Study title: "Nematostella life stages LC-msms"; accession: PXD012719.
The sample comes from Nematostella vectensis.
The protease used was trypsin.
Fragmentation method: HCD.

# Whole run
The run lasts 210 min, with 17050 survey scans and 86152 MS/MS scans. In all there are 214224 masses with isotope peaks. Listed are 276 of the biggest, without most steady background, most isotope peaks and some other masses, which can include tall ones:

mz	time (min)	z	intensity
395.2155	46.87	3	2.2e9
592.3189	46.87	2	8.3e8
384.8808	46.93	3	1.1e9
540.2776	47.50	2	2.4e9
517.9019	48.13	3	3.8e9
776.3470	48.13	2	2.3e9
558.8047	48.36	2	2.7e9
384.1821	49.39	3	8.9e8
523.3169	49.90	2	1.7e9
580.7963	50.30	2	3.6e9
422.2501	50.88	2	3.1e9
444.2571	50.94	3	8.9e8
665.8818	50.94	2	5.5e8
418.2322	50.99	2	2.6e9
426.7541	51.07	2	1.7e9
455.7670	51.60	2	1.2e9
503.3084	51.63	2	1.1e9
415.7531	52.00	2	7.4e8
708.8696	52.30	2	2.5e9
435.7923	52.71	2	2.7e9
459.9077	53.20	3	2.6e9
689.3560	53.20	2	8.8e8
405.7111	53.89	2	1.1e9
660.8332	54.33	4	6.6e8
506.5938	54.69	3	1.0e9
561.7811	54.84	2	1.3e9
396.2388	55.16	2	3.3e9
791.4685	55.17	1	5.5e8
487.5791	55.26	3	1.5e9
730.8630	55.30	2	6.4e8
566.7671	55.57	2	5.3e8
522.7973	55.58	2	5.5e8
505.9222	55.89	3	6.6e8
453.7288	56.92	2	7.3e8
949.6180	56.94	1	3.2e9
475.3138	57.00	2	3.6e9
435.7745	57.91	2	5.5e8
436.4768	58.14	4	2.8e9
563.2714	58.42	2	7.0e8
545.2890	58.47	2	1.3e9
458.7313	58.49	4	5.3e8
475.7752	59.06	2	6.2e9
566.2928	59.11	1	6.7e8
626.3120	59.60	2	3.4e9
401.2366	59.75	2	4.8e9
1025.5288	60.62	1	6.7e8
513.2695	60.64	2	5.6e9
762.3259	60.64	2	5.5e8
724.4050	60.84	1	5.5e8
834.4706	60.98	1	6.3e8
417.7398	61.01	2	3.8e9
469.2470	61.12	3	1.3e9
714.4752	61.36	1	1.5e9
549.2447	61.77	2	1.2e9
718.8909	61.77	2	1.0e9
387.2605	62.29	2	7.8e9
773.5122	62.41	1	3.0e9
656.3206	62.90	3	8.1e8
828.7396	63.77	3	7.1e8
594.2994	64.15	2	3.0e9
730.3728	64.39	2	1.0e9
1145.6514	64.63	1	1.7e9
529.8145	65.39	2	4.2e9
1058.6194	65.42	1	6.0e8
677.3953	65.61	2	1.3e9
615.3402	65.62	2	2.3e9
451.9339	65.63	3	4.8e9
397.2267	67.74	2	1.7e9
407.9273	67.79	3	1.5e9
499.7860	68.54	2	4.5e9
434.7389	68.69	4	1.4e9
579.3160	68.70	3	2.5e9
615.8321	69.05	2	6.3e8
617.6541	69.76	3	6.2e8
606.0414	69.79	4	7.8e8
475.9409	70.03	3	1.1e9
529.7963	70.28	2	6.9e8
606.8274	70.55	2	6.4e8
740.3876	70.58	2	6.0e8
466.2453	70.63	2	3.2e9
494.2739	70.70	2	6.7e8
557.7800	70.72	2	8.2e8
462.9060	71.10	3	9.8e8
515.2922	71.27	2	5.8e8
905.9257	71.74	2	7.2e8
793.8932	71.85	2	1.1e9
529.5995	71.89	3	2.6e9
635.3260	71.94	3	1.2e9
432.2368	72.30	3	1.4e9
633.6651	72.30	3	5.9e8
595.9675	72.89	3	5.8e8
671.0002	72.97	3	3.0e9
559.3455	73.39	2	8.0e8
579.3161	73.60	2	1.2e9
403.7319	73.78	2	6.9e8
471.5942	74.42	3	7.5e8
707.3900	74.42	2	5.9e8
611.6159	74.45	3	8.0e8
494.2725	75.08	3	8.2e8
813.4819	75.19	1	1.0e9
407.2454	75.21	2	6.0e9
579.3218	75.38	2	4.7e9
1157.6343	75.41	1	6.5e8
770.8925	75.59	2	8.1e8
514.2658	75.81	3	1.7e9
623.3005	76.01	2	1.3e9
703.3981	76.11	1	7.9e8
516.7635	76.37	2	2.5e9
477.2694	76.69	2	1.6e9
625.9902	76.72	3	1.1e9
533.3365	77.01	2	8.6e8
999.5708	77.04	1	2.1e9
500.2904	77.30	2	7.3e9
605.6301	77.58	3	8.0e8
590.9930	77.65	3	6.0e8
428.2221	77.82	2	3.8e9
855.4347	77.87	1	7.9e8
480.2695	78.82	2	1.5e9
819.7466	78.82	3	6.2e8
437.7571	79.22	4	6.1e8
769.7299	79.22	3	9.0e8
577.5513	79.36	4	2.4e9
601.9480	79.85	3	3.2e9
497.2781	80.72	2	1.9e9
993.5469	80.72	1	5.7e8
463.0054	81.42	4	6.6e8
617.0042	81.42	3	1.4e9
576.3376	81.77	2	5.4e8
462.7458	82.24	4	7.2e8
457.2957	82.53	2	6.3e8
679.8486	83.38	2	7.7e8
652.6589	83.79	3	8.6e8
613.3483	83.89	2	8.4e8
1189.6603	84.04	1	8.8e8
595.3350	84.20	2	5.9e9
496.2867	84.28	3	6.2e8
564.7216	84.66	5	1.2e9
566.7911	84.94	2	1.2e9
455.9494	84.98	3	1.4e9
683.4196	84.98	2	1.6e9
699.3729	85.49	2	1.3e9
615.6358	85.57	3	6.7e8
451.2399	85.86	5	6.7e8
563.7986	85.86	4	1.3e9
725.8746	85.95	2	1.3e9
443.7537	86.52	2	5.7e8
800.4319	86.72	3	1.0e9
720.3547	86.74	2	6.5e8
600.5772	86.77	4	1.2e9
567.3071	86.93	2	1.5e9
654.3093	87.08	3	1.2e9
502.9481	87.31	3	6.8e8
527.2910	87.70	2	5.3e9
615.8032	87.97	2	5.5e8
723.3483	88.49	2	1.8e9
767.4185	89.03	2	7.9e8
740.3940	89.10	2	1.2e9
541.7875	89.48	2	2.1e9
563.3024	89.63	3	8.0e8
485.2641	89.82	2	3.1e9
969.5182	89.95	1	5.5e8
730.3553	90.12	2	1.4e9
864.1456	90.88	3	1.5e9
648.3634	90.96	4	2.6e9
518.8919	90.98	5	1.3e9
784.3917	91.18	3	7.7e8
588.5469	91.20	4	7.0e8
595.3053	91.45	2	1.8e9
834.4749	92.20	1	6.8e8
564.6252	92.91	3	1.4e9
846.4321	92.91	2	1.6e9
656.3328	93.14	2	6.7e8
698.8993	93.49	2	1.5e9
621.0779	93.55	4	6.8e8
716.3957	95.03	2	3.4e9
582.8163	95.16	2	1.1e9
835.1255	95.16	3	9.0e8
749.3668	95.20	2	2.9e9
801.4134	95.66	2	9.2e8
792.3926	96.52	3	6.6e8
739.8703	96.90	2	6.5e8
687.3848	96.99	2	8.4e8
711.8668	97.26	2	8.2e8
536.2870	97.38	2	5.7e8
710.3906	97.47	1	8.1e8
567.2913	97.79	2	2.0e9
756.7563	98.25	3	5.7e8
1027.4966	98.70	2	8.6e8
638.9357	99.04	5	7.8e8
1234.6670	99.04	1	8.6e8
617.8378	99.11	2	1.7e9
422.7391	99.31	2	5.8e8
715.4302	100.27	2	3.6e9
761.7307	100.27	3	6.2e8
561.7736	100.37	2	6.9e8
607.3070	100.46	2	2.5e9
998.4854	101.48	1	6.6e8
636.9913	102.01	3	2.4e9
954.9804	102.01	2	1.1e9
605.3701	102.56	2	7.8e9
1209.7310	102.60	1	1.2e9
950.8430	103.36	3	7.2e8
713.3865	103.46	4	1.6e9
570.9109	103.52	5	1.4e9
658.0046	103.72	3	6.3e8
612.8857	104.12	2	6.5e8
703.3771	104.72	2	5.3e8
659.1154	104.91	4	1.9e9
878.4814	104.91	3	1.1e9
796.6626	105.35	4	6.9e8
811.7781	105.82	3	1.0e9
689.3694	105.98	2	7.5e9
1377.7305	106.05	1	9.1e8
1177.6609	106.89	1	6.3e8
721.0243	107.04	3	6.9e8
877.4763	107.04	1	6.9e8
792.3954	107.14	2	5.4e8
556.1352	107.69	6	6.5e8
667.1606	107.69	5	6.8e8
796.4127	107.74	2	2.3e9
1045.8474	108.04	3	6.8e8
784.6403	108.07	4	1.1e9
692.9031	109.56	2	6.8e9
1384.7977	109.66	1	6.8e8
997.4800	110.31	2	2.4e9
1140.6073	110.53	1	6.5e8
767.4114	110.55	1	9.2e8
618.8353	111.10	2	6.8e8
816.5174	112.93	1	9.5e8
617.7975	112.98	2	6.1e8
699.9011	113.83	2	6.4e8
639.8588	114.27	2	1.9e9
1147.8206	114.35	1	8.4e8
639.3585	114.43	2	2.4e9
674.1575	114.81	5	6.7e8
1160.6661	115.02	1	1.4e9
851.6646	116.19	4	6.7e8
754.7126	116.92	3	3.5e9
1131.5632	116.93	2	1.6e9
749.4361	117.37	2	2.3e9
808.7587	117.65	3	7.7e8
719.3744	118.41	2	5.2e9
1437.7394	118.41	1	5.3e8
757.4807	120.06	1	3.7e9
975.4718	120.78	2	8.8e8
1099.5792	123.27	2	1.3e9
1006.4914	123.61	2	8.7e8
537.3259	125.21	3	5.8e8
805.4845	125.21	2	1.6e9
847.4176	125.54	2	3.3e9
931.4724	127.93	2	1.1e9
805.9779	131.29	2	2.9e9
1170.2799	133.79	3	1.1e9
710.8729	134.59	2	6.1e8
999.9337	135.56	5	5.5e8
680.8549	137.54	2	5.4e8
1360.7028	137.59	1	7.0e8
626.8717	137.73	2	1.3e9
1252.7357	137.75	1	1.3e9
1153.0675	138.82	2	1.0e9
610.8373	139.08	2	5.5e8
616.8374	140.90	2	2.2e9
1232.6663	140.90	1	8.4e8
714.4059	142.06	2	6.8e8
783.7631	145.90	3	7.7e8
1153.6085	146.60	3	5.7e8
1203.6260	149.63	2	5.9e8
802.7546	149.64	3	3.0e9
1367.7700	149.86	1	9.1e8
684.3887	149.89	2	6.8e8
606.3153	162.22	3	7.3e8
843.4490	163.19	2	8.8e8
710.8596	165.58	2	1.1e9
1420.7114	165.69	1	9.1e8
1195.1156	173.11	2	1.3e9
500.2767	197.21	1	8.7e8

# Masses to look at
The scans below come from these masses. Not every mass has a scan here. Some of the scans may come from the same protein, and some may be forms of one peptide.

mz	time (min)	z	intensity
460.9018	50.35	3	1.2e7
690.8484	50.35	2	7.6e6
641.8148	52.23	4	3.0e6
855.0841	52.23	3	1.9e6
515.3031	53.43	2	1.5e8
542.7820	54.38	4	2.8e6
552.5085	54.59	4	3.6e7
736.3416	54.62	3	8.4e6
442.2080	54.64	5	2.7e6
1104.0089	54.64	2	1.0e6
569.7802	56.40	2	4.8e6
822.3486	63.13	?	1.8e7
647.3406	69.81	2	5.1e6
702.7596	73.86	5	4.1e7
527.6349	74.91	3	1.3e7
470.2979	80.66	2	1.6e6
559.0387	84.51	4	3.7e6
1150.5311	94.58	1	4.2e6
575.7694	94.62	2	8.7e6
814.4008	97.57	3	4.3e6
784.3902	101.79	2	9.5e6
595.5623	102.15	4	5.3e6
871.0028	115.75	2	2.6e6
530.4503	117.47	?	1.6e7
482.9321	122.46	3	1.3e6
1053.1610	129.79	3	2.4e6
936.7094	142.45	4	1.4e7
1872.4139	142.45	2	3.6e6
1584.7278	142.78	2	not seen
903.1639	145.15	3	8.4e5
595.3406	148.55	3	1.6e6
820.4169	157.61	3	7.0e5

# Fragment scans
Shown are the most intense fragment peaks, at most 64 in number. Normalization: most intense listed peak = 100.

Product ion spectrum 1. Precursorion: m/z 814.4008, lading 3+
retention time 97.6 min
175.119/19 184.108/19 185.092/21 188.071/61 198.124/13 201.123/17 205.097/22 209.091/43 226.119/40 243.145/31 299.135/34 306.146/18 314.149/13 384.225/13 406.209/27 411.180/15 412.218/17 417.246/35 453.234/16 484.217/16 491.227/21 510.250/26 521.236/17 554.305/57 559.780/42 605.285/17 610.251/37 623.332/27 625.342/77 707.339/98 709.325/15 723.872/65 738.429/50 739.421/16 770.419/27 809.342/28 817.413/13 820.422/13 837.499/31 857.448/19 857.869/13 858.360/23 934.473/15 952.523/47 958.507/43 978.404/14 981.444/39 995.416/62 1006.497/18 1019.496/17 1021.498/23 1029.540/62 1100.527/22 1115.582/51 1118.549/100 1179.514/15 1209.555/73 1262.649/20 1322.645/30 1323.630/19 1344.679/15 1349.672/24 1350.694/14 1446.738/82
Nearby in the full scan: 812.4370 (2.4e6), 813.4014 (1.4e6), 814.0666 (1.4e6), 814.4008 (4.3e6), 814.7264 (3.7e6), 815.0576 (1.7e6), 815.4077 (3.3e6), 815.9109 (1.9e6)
Annotated peaks: 707.339: y7, 820.422: y8, 934.473: y9, 1021.498: y10, 1118.549: y11, 559.780: y11^2, 411.180: b3, 510.250: b4, 623.332: b5, 981.444: b8, 491.227: b8^2, 1209.555: b10, 605.285: b10^2, 1322.645: b11, 201.123: y2-NH3, 1006.497: y19-H2O^2, 299.135: int. PSN, 412.218: int. IPSN
Peptide: C(cam)LHVINEDIDIPSNLPSSMSAK via the M+1 peak (90%)
From: Coiled-coil domain-containing protein 22 homolog (v1g180167, A7RNG8)

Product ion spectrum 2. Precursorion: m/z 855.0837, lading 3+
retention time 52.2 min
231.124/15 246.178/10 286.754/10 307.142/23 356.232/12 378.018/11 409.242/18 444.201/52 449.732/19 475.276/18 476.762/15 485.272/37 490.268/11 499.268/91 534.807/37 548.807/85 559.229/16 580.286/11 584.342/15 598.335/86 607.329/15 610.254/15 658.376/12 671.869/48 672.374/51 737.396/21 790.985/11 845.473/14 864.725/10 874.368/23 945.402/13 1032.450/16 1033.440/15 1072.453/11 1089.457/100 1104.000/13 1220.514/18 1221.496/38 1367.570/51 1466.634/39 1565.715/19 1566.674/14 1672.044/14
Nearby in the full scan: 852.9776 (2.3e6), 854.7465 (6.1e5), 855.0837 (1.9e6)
Annotated peaks: 307.142: y2, 444.201: y3, 559.229: y4, 874.368: y7, 945.402: y8, 1032.450: y9, 1089.457: y10, 1220.514: y11, 1367.570: y12, 1466.634: y13, 1565.715: y14, 1104.000: y20^2, 356.232: b3, 607.329: b5, 449.732: b8^2, 499.268: b9^2, 548.807: b10^2, 598.335: b11^2, 671.869: b12^2, 737.396: b13^2, 1072.453: y10-NH3, 475.276: b4-H2O, 490.268: b9-H2O^2, 672.374: b12^2 iso1
Peptide: LNKHNPGHVVVFMGSASDIDHC(cam)K via the M+1 peak (99%)
From: PurE domain-containing protein (NEMVEDRAFT_v1g142804, A7T273)

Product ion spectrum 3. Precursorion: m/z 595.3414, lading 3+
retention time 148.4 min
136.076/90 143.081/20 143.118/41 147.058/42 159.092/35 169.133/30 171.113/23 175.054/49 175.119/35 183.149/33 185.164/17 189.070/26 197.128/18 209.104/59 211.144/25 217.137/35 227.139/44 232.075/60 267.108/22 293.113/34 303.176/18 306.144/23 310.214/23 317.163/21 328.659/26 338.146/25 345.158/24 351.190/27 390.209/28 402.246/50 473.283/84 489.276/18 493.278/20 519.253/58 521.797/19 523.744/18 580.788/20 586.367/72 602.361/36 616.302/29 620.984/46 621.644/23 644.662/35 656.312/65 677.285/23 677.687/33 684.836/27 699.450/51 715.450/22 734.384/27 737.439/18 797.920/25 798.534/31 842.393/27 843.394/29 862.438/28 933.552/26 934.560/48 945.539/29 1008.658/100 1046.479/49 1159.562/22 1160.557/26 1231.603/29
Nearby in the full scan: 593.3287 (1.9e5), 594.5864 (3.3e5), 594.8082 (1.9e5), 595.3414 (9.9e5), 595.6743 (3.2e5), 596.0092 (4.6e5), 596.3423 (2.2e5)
Annotated peaks: 175.119: y1, 303.176: y3, 402.246: y4, 473.283: y5, 586.367: y6, 699.450: y7, 1008.658: y10, 143.081: b1, 306.144: b2, 677.285: b6, 310.214: int. VPI, 136.076: imm Y
Peptide: (carb)-VYEGQGVPIVIIAVAGR (85%); or something unlisted (15%)
From: PurE domain-containing protein (NEMVEDRAFT_v1g142804, A7T273)

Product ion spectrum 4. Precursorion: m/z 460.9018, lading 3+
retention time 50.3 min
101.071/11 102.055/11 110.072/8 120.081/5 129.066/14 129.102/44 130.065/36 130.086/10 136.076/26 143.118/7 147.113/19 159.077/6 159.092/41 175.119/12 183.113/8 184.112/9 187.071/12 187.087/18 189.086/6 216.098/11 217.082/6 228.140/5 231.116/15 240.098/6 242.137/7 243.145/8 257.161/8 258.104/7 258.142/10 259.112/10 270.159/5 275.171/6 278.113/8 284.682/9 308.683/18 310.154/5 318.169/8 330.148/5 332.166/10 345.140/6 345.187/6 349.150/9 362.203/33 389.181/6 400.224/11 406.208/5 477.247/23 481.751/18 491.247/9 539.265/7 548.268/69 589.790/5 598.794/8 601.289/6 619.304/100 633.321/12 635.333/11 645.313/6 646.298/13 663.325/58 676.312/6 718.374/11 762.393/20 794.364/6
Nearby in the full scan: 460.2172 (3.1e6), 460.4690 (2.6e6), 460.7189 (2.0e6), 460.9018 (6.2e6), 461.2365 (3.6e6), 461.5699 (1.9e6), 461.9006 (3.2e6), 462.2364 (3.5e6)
Annotated peaks: 147.113: y1, 275.171: y2, 362.203: y3, 491.247: y4, 548.268: y5, 619.304: y6, 310.154: y6^2, 718.374: y7, 243.145: b2, 406.208: b3, 477.247: b4, 663.325: b5, 332.166: b5^2, 762.393: b6, 129.102: y1-H2O, 130.086: y1-NH3, 257.161: y2-H2O, 258.142: y2-NH3, 601.289: y6-H2O, 389.181: b3-NH3, 645.313: b5-H2O, 646.298: b5-NH3, 635.333: a5, 129.066: int. AG, 159.077: int. GE-CO, 187.071: int. GE, 189.086: int. ES-CO, 216.098: int. SQ, 217.082: int. ES, 278.113: int. NY, 345.140: int. ESQ, 349.150: int. NYA, 101.071: imm Q, 102.055: imm E, 136.076: imm Y, 159.092: imm W
Peptide: KNYAWVAGESQK (99%)
From: PurE domain-containing protein (NEMVEDRAFT_v1g142804, A7T273)

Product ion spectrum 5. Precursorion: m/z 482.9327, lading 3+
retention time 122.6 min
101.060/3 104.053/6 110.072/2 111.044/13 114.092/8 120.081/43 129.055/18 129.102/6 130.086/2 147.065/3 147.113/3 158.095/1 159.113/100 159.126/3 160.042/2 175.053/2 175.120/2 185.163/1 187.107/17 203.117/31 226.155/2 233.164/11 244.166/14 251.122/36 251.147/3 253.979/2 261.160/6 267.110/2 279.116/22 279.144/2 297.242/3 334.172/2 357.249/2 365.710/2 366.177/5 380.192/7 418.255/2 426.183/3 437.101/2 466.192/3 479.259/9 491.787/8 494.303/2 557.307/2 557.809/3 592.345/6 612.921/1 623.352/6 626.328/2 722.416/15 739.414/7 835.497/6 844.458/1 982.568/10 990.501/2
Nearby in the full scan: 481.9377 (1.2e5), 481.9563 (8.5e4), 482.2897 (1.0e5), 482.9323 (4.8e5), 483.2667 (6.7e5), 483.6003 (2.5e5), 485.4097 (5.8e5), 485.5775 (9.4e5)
Annotated peaks: 147.113: y1, 244.166: y2, 357.249: y3, 494.303: y4, 623.352: y5, 722.416: y6, 835.497: y7, 418.255: y7^2, 982.568: y8, 491.787: y8^2, 557.307: y9^2, 187.107: b2, 334.172: b3, 129.102: y1-H2O, 130.086: y1-NH3, 226.155: y2-H2O, 159.113: a2, 233.164: int. FL-CO, 251.122: int. FM-CO, 251.147: int. HL, 261.160: int. FL, 267.110: int. EH, 279.116: int. FM, 366.177: int. VEH, 380.192: int. EHL, 426.183: int. FMF, 479.259: int. LVEH, 104.053: imm M, 110.072: imm H, 120.081: imm F
Peptide: SVFMFLVEHLPK (99%)
From: Coiled-coil domain-containing protein 22 homolog (v1g180167, A7RNG8)

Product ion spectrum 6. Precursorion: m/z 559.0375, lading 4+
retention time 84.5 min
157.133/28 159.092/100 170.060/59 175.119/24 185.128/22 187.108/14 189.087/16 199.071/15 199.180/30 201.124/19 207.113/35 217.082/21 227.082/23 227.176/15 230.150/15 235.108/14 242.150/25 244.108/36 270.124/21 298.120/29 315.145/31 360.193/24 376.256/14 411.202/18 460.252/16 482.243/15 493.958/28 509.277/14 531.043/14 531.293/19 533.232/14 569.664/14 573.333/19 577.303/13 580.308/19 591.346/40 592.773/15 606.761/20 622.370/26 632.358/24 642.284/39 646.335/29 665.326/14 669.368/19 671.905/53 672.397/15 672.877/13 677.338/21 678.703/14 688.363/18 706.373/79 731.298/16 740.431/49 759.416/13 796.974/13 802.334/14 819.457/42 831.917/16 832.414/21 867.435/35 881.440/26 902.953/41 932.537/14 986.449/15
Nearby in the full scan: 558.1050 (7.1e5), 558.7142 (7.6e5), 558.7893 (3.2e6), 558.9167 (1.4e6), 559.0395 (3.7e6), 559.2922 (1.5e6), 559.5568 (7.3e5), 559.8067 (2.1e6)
Annotated peaks: 376.256: y3, 591.346: y5, 706.373: y6, 819.457: y7, 932.537: y8, 831.917: y15^2, 867.435: y16^2, 902.953: y17^2, 244.108: b2, 315.145: b3, 573.333: y5-H2O, 688.363: y6-H2O, 242.150: int. GAL, 159.092: imm W, 832.414: y15^2 iso1
Peptide: WGALAAGTC(cam)HGFALLDTNTKK via the M+1 peak (99%)
From: Lethal giant larvae homologue 2 domain-containing protein (NEMVEDRAFT_v1g85009, A7RKR7)

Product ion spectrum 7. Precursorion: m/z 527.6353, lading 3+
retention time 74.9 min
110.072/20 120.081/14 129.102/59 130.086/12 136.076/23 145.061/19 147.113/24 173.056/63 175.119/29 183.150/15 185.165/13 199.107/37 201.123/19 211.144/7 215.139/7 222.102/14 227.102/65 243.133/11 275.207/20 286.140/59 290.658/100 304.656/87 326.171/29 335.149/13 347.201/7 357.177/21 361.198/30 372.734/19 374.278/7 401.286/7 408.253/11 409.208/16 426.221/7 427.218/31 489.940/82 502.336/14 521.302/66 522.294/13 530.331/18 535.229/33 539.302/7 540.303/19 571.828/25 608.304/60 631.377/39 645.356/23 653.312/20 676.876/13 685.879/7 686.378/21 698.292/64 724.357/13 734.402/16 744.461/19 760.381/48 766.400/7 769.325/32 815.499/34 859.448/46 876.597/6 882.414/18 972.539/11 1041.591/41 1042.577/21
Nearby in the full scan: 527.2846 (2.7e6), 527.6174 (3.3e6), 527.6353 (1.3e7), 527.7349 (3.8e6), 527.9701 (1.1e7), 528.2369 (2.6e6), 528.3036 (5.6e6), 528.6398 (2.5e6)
Annotated peaks: 147.113: y1, 275.207: y2, 374.278: y3, 502.336: y4, 631.377: y5, 744.461: y6, 372.734: y6^2, 815.499: y7, 408.253: y7^2, 1041.591: y9, 521.302: y9^2, 571.828: y10^2, 685.879: y12^2, 734.402: y13^2, 489.940: y13^3, 211.144: b2, 540.303: b5, 766.400: b7, 129.102: y1-H2O, 130.086: y1-NH3, 676.876: y12-H2O^2, 522.294: b5-H2O, 183.150: a2, 326.171: int. PEV, 357.177: int. EQV, 427.218: int. PEVT, 653.312: int. PEVTPE
Peptide: LPEVTPEALEQVKK (99%)
From: PurE domain-containing protein (NEMVEDRAFT_v1g142804, A7T273)

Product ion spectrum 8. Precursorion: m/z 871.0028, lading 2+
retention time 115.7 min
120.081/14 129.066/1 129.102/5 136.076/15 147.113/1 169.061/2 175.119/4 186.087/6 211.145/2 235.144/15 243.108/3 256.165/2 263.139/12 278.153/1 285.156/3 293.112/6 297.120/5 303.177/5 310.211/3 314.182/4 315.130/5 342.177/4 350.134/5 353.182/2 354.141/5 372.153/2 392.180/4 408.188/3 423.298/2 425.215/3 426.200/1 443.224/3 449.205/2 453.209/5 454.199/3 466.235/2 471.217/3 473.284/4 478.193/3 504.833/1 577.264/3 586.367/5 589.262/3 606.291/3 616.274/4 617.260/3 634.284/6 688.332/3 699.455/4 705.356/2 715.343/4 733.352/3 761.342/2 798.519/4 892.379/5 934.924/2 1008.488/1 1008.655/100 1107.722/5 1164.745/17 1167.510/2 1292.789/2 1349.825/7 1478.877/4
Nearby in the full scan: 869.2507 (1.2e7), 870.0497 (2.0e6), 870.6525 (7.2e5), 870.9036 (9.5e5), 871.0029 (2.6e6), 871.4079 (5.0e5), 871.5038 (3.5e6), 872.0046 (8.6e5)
Against scan 3, the neutral mass is about 43.01 Da lighter. The peaks in common include scan 3's y1, y3, y5, y6, y7 and y10. Shifted by that mass: that scan's b2 to 263.139, b6 to 634.284.
Annotated peaks: 175.119: y1, 303.177: y3, 473.284: y5, 586.367: y6, 699.455: y7, 798.519: y8, 1008.655: y10, 504.833: y10^2, 1107.722: y11, 1164.745: y12, 1292.789: y13, 1349.825: y14, 1478.877: y15, 263.139: b2, 392.180: b3, 449.205: b4, 577.264: b5, 634.284: b6, 733.352: b7, 616.274: b6-H2O, 617.260: b6-NH3, 715.343: b7-H2O, 235.144: a2, 606.291: a6, 705.356: a7, 129.066: int. AG, 186.087: int. GQ, 211.145: int. PI, 243.108: int. GQG, 285.156: int. QGV, 293.112: int. YE, 297.120: int. EGQ-H2O, 310.211: int. VPI, 315.130: int. EGQ, 342.177: int. GQGV, 350.134: int. YEG, 372.153: int. EGQG, 423.298: int. PIVI, 478.193: int. YEGQ, 136.076: imm Y
Peptide: VYEGQGVPIVIIAVAGR (99%)
From: PurE domain-containing protein (NEMVEDRAFT_v1g142804, A7T273)

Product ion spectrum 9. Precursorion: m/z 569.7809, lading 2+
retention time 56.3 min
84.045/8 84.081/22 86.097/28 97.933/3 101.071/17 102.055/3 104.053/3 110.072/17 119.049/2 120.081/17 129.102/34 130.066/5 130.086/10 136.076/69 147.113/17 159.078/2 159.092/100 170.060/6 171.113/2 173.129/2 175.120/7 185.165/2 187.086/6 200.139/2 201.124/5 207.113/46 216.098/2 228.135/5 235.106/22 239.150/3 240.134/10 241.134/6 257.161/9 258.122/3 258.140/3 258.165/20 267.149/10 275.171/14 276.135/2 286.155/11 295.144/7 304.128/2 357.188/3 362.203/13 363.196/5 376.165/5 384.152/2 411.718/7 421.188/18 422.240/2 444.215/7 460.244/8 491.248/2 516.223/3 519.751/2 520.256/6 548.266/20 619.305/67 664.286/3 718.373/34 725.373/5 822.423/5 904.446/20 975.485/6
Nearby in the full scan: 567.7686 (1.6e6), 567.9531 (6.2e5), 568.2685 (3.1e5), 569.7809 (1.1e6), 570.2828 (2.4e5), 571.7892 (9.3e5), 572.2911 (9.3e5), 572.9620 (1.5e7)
Compared with scan 4, the neutral mass is about 242.14 Da lighter. The peaks in common include that scan's y1, y2, y3, y4, y5, y6 and y7. Moved by the same mass: that scan's b4 to 235.106 (b2 here), b5 to 421.188 (b3 here), b6 to 520.256 (b4 here).
Annotated peaks: 147.113: y1, 275.171: y2, 362.203: y3, 491.248: y4, 548.266: y5, 619.305: y6, 718.373: y7, 904.446: y8, 975.485: y9, 235.106: b2, 421.188: b3, 520.256: b4, 129.102: y1-H2O, 130.086: y1-NH3, 257.161: y2-H2O, 444.215: y8-NH3^2, 207.113: a2, 171.113: int. VA, 216.098: int. SQ, 228.135: int. VAG, 258.122: int. AW, 286.155: int. WV, 84.045: imm E-H2O, 84.081: imm K-NH3, 101.071: imm Q, 102.055: imm E, 136.076: imm Y, 159.092: imm W
Peptide: YAWVAGESQK (99%)
From: PurE domain-containing protein (NEMVEDRAFT_v1g142804, A7T273)

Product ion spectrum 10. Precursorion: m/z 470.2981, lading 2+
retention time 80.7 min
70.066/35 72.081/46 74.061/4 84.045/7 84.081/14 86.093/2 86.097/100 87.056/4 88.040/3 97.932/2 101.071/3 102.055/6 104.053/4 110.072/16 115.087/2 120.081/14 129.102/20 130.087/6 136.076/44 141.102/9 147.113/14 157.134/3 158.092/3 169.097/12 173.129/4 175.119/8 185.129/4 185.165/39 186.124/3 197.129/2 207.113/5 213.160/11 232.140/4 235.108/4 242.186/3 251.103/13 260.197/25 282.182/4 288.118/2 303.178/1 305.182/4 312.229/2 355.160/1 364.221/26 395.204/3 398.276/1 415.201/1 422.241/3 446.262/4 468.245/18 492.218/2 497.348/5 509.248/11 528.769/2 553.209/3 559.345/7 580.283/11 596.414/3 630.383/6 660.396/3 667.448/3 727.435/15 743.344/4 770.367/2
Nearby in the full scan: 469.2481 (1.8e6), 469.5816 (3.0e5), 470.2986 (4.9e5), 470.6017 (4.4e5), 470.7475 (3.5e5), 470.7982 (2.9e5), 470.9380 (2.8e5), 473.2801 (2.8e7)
Annotated peaks: 147.113: y1, 260.197: y2, 446.262: y4, 559.345: y5, 630.383: y6, 727.435: y7, 364.221: y7^2, 213.160: b2, 129.102: y1-H2O, 130.087: y1-NH3, 242.186: y2-H2O, 185.165: a2, 141.102: int. PA-CO, 157.134: int. AI-CO, 169.097: int. PA, 185.129: int. AI, 282.182: int. IPA, 468.245: int. PAIAD, 70.066: imm P, 72.081: imm V, 84.081: imm K-NH3, 86.097: imm L/I, 88.040: imm D
Peptide: VIPAIADLK (99%)
From: Trafficking protein particle complex subunit 13 (NEMVEDRAFT_v1g163738, A7RX74)
Likely interfering peptide: GKVIVVAYANYGR, 3+, precursor 470.60. Ions: 175.119: y1, 186.124: b2, 232.140: y2, 395.204: y3, 398.276: b4, 497.348: b5, 509.248: y4, 580.283: y5, 596.414: b6, 667.448: b7, 743.344: y6

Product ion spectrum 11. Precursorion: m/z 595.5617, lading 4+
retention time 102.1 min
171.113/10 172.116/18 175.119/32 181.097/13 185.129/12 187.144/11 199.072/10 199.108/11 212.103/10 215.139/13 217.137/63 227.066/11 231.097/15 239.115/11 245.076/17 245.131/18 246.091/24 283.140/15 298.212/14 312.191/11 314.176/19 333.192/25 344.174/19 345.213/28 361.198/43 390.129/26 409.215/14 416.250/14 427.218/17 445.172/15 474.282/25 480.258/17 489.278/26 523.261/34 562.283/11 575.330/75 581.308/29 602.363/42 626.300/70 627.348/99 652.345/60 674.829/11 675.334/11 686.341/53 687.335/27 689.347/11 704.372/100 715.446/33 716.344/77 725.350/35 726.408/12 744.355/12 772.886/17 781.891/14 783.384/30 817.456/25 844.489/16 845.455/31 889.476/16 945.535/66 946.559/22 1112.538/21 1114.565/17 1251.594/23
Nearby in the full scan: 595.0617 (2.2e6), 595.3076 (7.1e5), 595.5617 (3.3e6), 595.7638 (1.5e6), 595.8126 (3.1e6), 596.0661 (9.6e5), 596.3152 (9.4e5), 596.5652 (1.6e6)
Annotated peaks: 175.119: y1, 361.198: y2, 474.282: y3, 575.330: y4, 704.372: y5, 817.456: y6, 185.129: b2, 298.212: b3, 1251.594: b11, 626.300: b11^2, 674.829: b12^2, 725.350: b13^2, 781.891: b14^2, 344.174: y2-NH3, 716.344: b13-H2O^2, 772.886: b14-H2O^2, 312.191: int. PTL, 675.334: b12^2 iso1
Peptide: LAIVHC(cam)AGHYEPTLIETLWR (99%)
From: Nuclear pore complex protein Nup155 (NEMVEDRAFT_v1g142315, A7T1X3)
Likely interfering peptide: EDYMATFWK, 2+, precursor 595.76. Ions: 245.076: b2, 333.192: y2, 480.258: y3, 581.308: y4, 652.345: y5, 783.384: y6

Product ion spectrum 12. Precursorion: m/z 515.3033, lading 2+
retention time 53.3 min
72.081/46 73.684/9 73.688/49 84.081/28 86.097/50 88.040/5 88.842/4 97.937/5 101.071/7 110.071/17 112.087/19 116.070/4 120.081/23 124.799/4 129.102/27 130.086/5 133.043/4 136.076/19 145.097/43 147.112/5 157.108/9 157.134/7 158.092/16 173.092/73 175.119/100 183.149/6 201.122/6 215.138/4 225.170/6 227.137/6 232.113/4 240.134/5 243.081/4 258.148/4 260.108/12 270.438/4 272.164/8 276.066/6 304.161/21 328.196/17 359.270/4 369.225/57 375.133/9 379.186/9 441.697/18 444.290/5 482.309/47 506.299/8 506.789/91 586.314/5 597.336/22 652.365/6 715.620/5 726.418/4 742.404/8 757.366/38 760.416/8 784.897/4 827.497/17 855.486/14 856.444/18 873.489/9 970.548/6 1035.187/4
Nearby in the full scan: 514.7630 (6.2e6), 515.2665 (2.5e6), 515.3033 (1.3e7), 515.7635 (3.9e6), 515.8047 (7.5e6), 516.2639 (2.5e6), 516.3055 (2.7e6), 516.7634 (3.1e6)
Annotated peaks: 175.119: y1, 444.290: y4, 760.416: y7, 873.489: y8, 586.314: b5, 742.404: b7, 855.486: b8, 157.108: y1-H2O, 158.092: y1-NH3, 328.196: y3-NH3, 827.497: a8, 506.299: prec-H2O^2, 506.789: prec-NH3^2, 72.081: imm V, 86.097: imm L/I, 112.087: imm R-NH3
Peptide: RLNMAVGLR (80%); or something unlisted (20%)
From: PurE domain-containing protein (NEMVEDRAFT_v1g142804, A7T273), if the peptide is right
Likely interfering peptide: TAVC(cam)DIPPR, 2+, precursor 514.76. Ions: 173.092: b2, 369.225: y3, 482.309: y4, 597.336: y5, 757.366: y6

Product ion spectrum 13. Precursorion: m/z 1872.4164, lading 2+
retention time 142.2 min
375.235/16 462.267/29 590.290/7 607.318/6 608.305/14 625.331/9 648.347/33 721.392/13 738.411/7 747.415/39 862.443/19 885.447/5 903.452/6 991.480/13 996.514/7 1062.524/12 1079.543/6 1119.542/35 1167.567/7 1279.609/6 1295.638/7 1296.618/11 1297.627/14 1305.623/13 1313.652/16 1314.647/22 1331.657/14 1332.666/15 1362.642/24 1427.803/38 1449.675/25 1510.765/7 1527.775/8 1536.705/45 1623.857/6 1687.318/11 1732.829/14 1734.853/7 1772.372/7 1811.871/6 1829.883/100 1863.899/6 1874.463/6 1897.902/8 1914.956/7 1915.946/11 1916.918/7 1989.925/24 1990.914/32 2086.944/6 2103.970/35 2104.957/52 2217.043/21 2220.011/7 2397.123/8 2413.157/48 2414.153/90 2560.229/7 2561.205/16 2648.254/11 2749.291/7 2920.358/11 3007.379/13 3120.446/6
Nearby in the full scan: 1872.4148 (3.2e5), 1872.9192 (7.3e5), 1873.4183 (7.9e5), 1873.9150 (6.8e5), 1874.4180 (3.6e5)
Annotated peaks: 375.235: y3, 462.267: y4, 648.347: y5, 747.415: y6, 862.443: y7, 991.480: y8, 1062.524: y9, 1119.542: y10, 1305.623: y11, 1362.642: y12, 1449.675: y13, 1536.705: y14, 1732.829: y16, 1829.883: y17, 1989.925: y18, 2103.970: y19, 2217.043: y20, 2413.157: y22, 2560.229: y23, 625.331: b7, 738.411: b8, 996.514: b11, 1331.657: b14, 1527.775: b16, 1811.871: y17-H2O, 2086.944: y19-NH3, 1734.853: y33-NH3^2, 607.318: b7-H2O, 608.305: b7-NH3, 721.392: b8-NH3, 1079.543: b12-H2O, 1167.567: b13-NH3, 1313.652: b14-H2O, 1510.765: b16-NH3, 1897.902: b19-NH3, 1863.899: prec-NH3^2, 1314.647: b14-H2O iso1, 1332.666: b14 iso1, 1990.914: y18 iso1, 2104.957: y19 iso1, 2414.153: y22 iso1
Peptide: SNGLGPVLSGNTSFPVINC(cam)PPVSSGWGAEDVWSSLR (99%)
From: PurE domain-containing protein (NEMVEDRAFT_v1g142804, A7T273)

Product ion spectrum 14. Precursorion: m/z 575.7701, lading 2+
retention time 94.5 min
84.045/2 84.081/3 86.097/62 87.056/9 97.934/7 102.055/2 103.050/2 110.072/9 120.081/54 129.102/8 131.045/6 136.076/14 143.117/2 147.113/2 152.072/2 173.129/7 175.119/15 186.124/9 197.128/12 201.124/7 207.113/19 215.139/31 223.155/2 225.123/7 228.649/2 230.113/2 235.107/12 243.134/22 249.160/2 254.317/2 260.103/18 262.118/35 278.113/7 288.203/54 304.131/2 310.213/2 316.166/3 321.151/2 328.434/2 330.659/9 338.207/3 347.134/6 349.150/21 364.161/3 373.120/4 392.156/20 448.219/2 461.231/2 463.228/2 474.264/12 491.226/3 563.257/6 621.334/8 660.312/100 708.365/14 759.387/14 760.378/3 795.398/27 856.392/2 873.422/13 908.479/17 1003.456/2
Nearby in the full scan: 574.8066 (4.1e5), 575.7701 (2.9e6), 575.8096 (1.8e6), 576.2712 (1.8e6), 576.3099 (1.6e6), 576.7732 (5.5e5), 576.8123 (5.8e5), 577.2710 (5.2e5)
Annotated peaks: 175.119: y1, 288.203: y2, 563.257: y4, 660.312: y5, 330.659: y5^2, 759.387: y6, 873.422: y7, 131.045: b1, 278.113: b2, 392.156: b3, 491.226: b4, 856.392: y7-NH3, 1003.456: y8-NH3, 260.103: b2-H2O, 103.050: a1, 364.161: a3, 463.228: a4, 197.128: int. VP, 262.118: int. FN, 373.120: int. PC(cam)D, 86.097: imm L/I, 87.056: imm N, 120.081: imm F
Peptide: (carb)-SFNVPC(cam)DLR (90%)
From: PurE domain-containing protein (NEMVEDRAFT_v1g142804, A7T273)

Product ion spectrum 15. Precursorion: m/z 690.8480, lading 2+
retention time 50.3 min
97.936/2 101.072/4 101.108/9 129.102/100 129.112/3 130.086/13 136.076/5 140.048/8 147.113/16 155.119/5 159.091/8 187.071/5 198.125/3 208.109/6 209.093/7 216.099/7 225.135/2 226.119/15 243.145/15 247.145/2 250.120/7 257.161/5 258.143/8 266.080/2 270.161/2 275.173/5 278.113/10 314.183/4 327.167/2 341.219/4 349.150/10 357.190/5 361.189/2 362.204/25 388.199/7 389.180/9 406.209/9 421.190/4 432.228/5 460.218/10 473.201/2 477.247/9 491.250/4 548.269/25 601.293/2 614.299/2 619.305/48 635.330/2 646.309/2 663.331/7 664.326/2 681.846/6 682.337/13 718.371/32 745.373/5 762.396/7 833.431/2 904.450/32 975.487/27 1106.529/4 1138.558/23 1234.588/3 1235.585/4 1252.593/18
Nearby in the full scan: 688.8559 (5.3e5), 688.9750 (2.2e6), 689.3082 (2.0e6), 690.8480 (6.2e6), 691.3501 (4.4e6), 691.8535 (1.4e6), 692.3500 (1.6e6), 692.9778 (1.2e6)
The same neutral mass as scan 4, at another charge and at about the same time. Recurring here: scan 4's b6, y1, y2, y3, y4, y5, y6 and y7.
Annotated peaks: 147.113: y1, 275.173: y2, 362.204: y3, 491.250: y4, 548.269: y5, 619.305: y6, 718.371: y7, 904.450: y8, 975.487: y9, 1138.558: y10, 1252.593: y11, 243.145: b2, 406.209: b3, 477.247: b4, 663.331: b5, 762.396: b6, 833.431: b7, 1106.529: b10, 1234.588: b11, 129.102: y1-H2O, 130.086: y1-NH3, 257.161: y2-H2O, 258.143: y2-NH3, 601.293: y6-H2O, 1235.585: y11-NH3, 225.135: b2-H2O, 226.119: b2-NH3, 388.199: b3-H2O, 389.180: b3-NH3, 460.218: b4-NH3, 745.373: b6-NH3, 101.108: a1, 635.330: a5, 681.846: prec-H2O^2, 682.337: prec-NH3^2, 187.071: int. GE, 216.099: int. SQ, 250.120: int. NY-CO, 278.113: int. NY, 349.150: int. NYA, 357.190: int. AWV, 421.190: int. YAW, 101.072: imm Q, 136.076: imm Y, 159.091: imm W
Peptide: KNYAWVAGESQK (99%)
From: PurE domain-containing protein (NEMVEDRAFT_v1g142804, A7T273)

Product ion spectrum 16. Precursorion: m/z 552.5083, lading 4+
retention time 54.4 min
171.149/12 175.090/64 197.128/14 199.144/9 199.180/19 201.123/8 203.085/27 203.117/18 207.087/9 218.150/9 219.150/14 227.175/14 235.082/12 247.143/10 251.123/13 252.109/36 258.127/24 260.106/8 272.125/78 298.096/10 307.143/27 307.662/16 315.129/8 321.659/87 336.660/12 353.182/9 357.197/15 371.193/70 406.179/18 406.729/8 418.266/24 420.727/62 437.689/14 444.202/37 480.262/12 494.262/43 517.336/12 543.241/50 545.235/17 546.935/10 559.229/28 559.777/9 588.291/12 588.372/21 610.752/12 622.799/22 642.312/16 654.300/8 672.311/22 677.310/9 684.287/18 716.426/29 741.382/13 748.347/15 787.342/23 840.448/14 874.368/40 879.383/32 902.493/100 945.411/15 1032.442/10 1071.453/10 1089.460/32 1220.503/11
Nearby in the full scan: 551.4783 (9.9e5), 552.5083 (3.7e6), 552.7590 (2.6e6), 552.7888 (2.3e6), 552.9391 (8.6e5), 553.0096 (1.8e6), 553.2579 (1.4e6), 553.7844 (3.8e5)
Annotated peaks: 307.143: y2, 444.202: y3, 559.229: y4, 672.311: y5, 336.660: y5^2, 787.342: y6, 874.368: y7, 437.689: y7^2, 945.411: y8, 1032.442: y9, 1089.460: y10, 545.235: y10^2, 1220.503: y11, 610.752: y11^2, 684.287: y12^2, 252.109: b2, 406.179: b4, 543.241: b5, 272.125: b5^2, 642.312: b6, 321.659: b6^2, 741.382: b7, 371.193: b7^2, 840.448: b8, 420.727: b8^2, 494.262: b9^2, 559.777: b10^2, 588.291: b11^2, 654.300: y5-H2O, 1071.453: y10-H2O, 235.082: b2-NH3, 622.799: b12-H2O^2, 171.149: int. VV-CO, 199.144: int. VV, 219.150: int. VF-CO, 247.143: int. VF, 298.096: int. HC(cam)
Peptide: HNPGHVVVFMGSASDIDHC(cam)K (99%)
From: PurE domain-containing protein (NEMVEDRAFT_v1g142804, A7T273)

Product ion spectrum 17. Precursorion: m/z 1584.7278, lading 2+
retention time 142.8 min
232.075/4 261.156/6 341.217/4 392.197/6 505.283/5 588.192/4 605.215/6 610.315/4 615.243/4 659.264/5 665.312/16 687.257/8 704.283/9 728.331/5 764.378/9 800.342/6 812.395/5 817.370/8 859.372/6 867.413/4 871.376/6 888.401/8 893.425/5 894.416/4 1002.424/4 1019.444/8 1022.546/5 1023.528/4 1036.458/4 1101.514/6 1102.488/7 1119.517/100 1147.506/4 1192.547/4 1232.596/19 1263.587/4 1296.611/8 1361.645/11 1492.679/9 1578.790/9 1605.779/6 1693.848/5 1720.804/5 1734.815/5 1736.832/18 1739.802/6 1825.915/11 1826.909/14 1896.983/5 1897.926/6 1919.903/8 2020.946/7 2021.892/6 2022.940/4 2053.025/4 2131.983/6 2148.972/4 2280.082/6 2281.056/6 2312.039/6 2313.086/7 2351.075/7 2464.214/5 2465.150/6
Annotated peaks: 261.156: y2, 392.197: y3, 505.283: y4, 665.312: y5, 764.378: y6, 893.425: y7, 1119.517: y9, 1232.596: y10, 1361.645: y11, 1492.679: y12, 1605.779: y13, 1734.815: y14, 1919.903: y16, 2020.946: y17, 2148.972: y18, 2280.082: y19, 2351.075: y20, 232.075: b2, 605.215: b5, 704.283: b6, 817.370: b7, 888.401: b8, 1019.444: b9, 1147.506: b10, 1101.514: y9-H2O, 1102.488: y9-NH3, 2131.983: y18-NH3, 588.192: b5-NH3, 687.257: b6-NH3, 800.342: b7-NH3, 871.376: b8-NH3, 1002.424: b9-NH3, 341.217: int. QVL, 615.243: int. PEEVC(cam), 728.331: int. PEEVC(cam)L
Peptide: AC(cam)MNQVLAMQTGQELMEIPEEVC(cam)LMNK via the M+1 peak (99%)
From: Class II aldolase/adducin N-terminal domain-containing protein (NEMVEDRAFT_v1g97774, A7RYC2)

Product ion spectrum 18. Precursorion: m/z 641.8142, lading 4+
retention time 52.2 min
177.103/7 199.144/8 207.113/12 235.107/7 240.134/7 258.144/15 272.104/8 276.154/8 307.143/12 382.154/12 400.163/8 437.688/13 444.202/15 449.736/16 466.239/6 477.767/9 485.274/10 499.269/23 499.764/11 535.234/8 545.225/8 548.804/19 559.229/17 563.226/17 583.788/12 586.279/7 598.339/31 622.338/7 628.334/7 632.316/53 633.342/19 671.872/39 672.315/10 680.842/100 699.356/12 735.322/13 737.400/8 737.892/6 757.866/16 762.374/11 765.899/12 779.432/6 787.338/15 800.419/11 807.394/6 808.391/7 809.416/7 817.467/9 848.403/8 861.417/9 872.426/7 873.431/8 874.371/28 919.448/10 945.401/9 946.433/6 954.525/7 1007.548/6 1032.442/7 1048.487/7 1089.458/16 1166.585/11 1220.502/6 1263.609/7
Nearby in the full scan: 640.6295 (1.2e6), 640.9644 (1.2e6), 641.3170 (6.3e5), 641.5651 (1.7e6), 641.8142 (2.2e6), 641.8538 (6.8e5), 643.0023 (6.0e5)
Annotated peaks: 307.143: y2, 444.202: y3, 559.229: y4, 672.315: y5, 787.338: y6, 874.371: y7, 437.688: y7^2, 945.401: y8, 1032.442: y9, 1089.458: y10, 1220.502: y11, 449.736: b8^2, 499.269: b9^2, 548.804: b10^2, 598.339: b11^2, 671.872: b12^2, 737.400: b13^2, 765.899: b14^2, 809.416: b15^2, 800.419: b15-H2O^2
Peptide: LNKHNPGHVVVFMGSASDIDHC(cam)K via the M+2 peak (99%)
From: PurE domain-containing protein (NEMVEDRAFT_v1g142804, A7T273)

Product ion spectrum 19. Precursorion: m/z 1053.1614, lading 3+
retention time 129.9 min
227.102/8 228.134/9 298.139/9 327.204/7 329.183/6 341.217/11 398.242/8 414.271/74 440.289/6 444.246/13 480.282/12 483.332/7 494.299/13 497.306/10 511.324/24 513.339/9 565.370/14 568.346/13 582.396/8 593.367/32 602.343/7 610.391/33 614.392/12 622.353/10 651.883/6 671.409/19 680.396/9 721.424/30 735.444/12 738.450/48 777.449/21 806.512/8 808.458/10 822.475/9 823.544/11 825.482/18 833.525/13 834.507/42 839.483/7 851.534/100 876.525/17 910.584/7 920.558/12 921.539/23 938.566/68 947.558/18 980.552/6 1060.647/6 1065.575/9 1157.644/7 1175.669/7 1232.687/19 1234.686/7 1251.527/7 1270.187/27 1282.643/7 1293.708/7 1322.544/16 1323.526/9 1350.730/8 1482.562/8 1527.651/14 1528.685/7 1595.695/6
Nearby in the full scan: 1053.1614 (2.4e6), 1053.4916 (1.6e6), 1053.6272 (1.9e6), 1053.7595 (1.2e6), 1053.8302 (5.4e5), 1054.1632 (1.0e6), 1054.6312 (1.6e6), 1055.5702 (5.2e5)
Annotated peaks: 414.271: y4, 513.339: y5, 614.392: y6, 777.449: y7, 876.525: y8, 947.558: y9, 1060.647: y10, 1175.669: y11, 1232.687: y12, 1251.527: b11, 1322.544: b12, 1482.562: b13, 1595.695: b14, 1157.644: y11-H2O
Peptide: SDASSMVYHC(cam)LAC(cam)LSNQGDLAVYTVPGLK via the M+1 peak (45%); or SDASSMVYHC(cam)LAC(cam)LSN(deam)QGDLAVYTVPGLK (35%); or SDASSMVYHC(cam)LAC(cam)LSNQ(deam)GDLAVYTVPGLK (10%)
A deamidated peptide is hard to tell from a heavier isotope of the unmodified one.
From: Lethal giant larvae homologue 2 domain-containing protein (NEMVEDRAFT_v1g85009, A7RKR7)

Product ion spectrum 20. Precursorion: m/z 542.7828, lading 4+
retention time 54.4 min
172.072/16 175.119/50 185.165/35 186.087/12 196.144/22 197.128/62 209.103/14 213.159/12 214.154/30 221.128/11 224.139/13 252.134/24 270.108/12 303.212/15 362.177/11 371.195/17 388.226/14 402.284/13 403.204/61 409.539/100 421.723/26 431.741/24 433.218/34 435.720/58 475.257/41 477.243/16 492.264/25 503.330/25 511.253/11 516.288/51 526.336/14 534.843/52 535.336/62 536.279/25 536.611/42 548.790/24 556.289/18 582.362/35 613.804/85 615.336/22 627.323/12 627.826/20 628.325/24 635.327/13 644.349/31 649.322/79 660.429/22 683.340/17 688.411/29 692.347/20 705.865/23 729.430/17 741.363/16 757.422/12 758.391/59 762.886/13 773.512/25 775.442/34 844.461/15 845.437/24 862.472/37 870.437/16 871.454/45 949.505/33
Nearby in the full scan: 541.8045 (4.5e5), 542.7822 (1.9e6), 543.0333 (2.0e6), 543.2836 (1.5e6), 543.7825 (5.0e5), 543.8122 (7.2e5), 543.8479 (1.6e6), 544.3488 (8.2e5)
Annotated peaks: 175.119: y1, 403.204: y3, 516.288: y4, 644.349: y5, 758.391: y6, 209.103: b2, 870.437: b8, 435.720: b8^2, 492.264: b9^2, 556.289: b10^2, 371.195: b10^3, 613.804: b11^2, 409.539: b11^3, 649.322: b12^2, 433.218: b12^3, 705.865: b13^2, 762.886: b14^2, 627.323: b17^3, 741.363: y6-NH3
Peptide: HASRPSPHLQDALNQLNNR (99%)
From: Nuclear pore complex protein Nup155 (NEMVEDRAFT_v1g142315, A7T1X3)

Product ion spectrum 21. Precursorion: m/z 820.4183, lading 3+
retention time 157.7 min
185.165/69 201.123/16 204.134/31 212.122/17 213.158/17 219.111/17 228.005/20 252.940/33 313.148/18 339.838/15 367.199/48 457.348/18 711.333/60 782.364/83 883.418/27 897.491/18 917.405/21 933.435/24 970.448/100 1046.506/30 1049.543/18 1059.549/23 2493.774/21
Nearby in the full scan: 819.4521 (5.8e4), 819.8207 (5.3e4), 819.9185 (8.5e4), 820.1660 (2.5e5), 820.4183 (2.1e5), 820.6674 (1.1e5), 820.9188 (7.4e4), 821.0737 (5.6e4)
Annotated peaks: no assignments
Peptide: unidentified

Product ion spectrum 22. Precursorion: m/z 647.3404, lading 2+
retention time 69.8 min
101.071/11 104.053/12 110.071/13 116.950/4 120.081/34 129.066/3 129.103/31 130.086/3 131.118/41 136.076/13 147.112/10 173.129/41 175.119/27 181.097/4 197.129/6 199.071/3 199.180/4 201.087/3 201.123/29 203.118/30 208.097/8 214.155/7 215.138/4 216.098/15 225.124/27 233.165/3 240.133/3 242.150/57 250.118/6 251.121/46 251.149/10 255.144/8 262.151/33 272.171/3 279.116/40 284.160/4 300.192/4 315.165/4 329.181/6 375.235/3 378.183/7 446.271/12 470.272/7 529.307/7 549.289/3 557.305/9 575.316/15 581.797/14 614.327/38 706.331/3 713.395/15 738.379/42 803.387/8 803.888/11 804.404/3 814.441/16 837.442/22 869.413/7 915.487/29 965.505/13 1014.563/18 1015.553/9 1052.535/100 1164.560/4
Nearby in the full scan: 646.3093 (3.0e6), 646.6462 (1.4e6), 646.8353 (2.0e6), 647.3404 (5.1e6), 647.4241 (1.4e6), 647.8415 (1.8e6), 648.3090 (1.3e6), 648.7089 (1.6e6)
Annotated peaks: 175.119: y1, 262.151: y2, 375.235: y3, 446.271: y4, 575.316: y5, 738.379: y6, 837.442: y7, 965.505: y8, 1052.535: y9, 242.150: b2, 329.181: b3, 557.305: y5-H2O, 581.797: y10-H2O^2, 225.124: b2-NH3, 214.155: a2, 315.165: int. SQV, 101.071: imm Q, 136.076: imm Y
Peptide: IQSQVYEALSR (99%)
From: Nuclear pore complex protein Nup155 (NEMVEDRAFT_v1g142315, A7T1X3)

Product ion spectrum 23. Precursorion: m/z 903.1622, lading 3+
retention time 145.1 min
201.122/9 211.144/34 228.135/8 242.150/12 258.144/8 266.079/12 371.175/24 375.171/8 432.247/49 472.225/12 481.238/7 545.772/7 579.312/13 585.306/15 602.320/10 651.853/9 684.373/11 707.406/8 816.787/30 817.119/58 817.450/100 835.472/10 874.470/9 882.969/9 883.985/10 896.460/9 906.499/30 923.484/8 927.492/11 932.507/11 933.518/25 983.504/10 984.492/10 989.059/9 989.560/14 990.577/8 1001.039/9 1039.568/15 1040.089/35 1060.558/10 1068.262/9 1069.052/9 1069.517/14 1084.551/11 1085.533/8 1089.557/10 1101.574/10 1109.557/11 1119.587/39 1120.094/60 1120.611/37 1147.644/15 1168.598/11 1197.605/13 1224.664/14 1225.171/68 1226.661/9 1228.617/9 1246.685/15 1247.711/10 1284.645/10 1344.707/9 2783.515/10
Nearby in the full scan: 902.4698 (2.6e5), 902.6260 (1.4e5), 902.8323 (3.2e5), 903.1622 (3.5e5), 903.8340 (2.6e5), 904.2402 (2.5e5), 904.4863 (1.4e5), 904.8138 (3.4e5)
Annotated peaks: 432.247: y4, 579.312: y5, 707.406: y6, 835.472: y7, 906.499: y8, 1147.644: y10, 882.969: y15^2, 932.507: y16^2, 989.059: y17^2, 1039.568: y18^2, 1119.587: y19^2, 1224.664: y21^2, 258.144: b3, 817.450: y7-H2O, 874.470: y15-NH3^2, 923.484: b9-H2O, 371.175: int. PLC(cam), 375.171: int. LC(cam)T, 585.306: int. PLC(cam)TL, 684.373: int. PLC(cam)TLV, 989.560: y17^2 iso1, 1120.094: y19^2 iso1, 1225.171: y21^2 iso1
Peptide: TGVPLC(cam)TLVNQYLVQLAQKFPSTK via the M+2 peak (99%)
From: Phosducin domain-containing protein (NEMVEDRAFT_v1g119091, A7SI18)

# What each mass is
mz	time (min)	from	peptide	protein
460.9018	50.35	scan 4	KNYAWVAGESQK	PurE domain-containing protein (A7T273)
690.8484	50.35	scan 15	KNYAWVAGESQK	PurE domain-containing protein (A7T273)
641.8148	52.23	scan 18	LNKHNPGHVVVFMGSASDIDHC(cam)K via the M+2 peak	PurE domain-containing protein (A7T273)
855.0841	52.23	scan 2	LNKHNPGHVVVFMGSASDIDHC(cam)K via the M+1 peak	PurE domain-containing protein (A7T273)
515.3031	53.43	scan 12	RLNMAVGLR (uncertain)	PurE domain-containing protein (A7T273), if the peptide is right
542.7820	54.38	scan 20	HASRPSPHLQDALNQLNNR	Nuclear pore complex protein Nup155 (A7T1X3)
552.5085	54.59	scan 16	HNPGHVVVFMGSASDIDHC(cam)K	PurE domain-containing protein (A7T273)
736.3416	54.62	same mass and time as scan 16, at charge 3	HNPGHVVVFMGSASDIDHC(cam)K	PurE domain-containing protein (A7T273)
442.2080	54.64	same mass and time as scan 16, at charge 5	HNPGHVVVFMGSASDIDHC(cam)K	PurE domain-containing protein (A7T273)
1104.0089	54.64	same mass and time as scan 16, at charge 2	HNPGHVVVFMGSASDIDHC(cam)K	PurE domain-containing protein (A7T273)
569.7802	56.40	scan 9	YAWVAGESQK	PurE domain-containing protein (A7T273)
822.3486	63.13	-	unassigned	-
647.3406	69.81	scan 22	IQSQVYEALSR	Nuclear pore complex protein Nup155 (A7T1X3)
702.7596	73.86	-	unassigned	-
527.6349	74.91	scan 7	LPEVTPEALEQVKK	PurE domain-containing protein (A7T273)
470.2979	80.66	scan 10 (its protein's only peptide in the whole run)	VIPAIADLK	Trafficking protein particle complex subunit 13 (A7RX74) (rests on one peptide)
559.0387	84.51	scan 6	WGALAAGTC(cam)HGFALLDTNTKK via the M+1 peak	Lethal giant larvae homologue 2 domain-containing protein (A7RKR7)
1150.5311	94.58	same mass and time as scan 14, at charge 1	(carb)-SFNVPC(cam)DLR	PurE domain-containing protein (A7T273)
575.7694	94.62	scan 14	(carb)-SFNVPC(cam)DLR	PurE domain-containing protein (A7T273)
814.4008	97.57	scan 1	C(cam)LHVINEDIDIPSNLPSSMSAK via the M+1 peak	v1g180167
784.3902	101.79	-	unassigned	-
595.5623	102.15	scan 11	LAIVHC(cam)AGHYEPTLIETLWR	Nuclear pore complex protein Nup155 (A7T1X3)
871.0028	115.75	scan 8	VYEGQGVPIVIIAVAGR	PurE domain-containing protein (A7T273)
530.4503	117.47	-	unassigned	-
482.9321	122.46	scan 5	SVFMFLVEHLPK	v1g180167
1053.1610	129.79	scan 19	SDASSMVYHC(cam)LAC(cam)LSNQGDLAVYTVPGLK via the M+1 peak (uncertain)	Lethal giant larvae homologue 2 domain-containing protein (A7RKR7)
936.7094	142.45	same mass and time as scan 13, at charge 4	SNGLGPVLSGNTSFPVINC(cam)PPVSSGWGAEDVWSSLR	PurE domain-containing protein (A7T273)
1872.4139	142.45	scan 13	SNGLGPVLSGNTSFPVINC(cam)PPVSSGWGAEDVWSSLR	PurE domain-containing protein (A7T273)
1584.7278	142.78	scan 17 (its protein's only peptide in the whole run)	AC(cam)MNQVLAMQTGQELMEIPEEVC(cam)LMNK via the M+1 peak	Class II aldolase/adducin N-terminal domain-containing protein (A7RYC2) (rests on one peptide)
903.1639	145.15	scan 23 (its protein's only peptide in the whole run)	TGVPLC(cam)TLVNQYLVQLAQKFPSTK via the M+2 peak	Phosducin domain-containing protein (A7SI18) (rests on one peptide)
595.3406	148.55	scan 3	(carb)-VYEGQGVPIVIIAVAGR	PurE domain-containing protein (A7T273)
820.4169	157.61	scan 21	unassigned	-

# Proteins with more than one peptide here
- Scans 1 and 5: 2 peptides of Coiled-coil domain-containing protein 22 homolog (v1g180167, A7RNG8). These scans cover residues 41-62 and 97-108 of its 644 residues.
- Scans 2, 3, 4, 7, 8, 9, 13, 14, 15, 16 and 18: 8 peptides of PurE domain-containing protein (NEMVEDRAFT_v1g142804, A7T273). These scans cover residues 232-279, 287-295 and 312-364 of its 421 residues. Scan 12 may belong here too.
- Scans 6 and 19: 2 peptides of Lethal giant larvae homologue 2 domain-containing protein (NEMVEDRAFT_v1g85009, A7RKR7). These scans cover residues 598-618 and 846-874 of its 920 residues.
- Scans 11, 20 and 22: 3 peptides of Nuclear pore complex protein Nup155 (NEMVEDRAFT_v1g142315, A7T1X3). These scans cover residues 385-395, 397-415 and 437-456 of its 580 residues.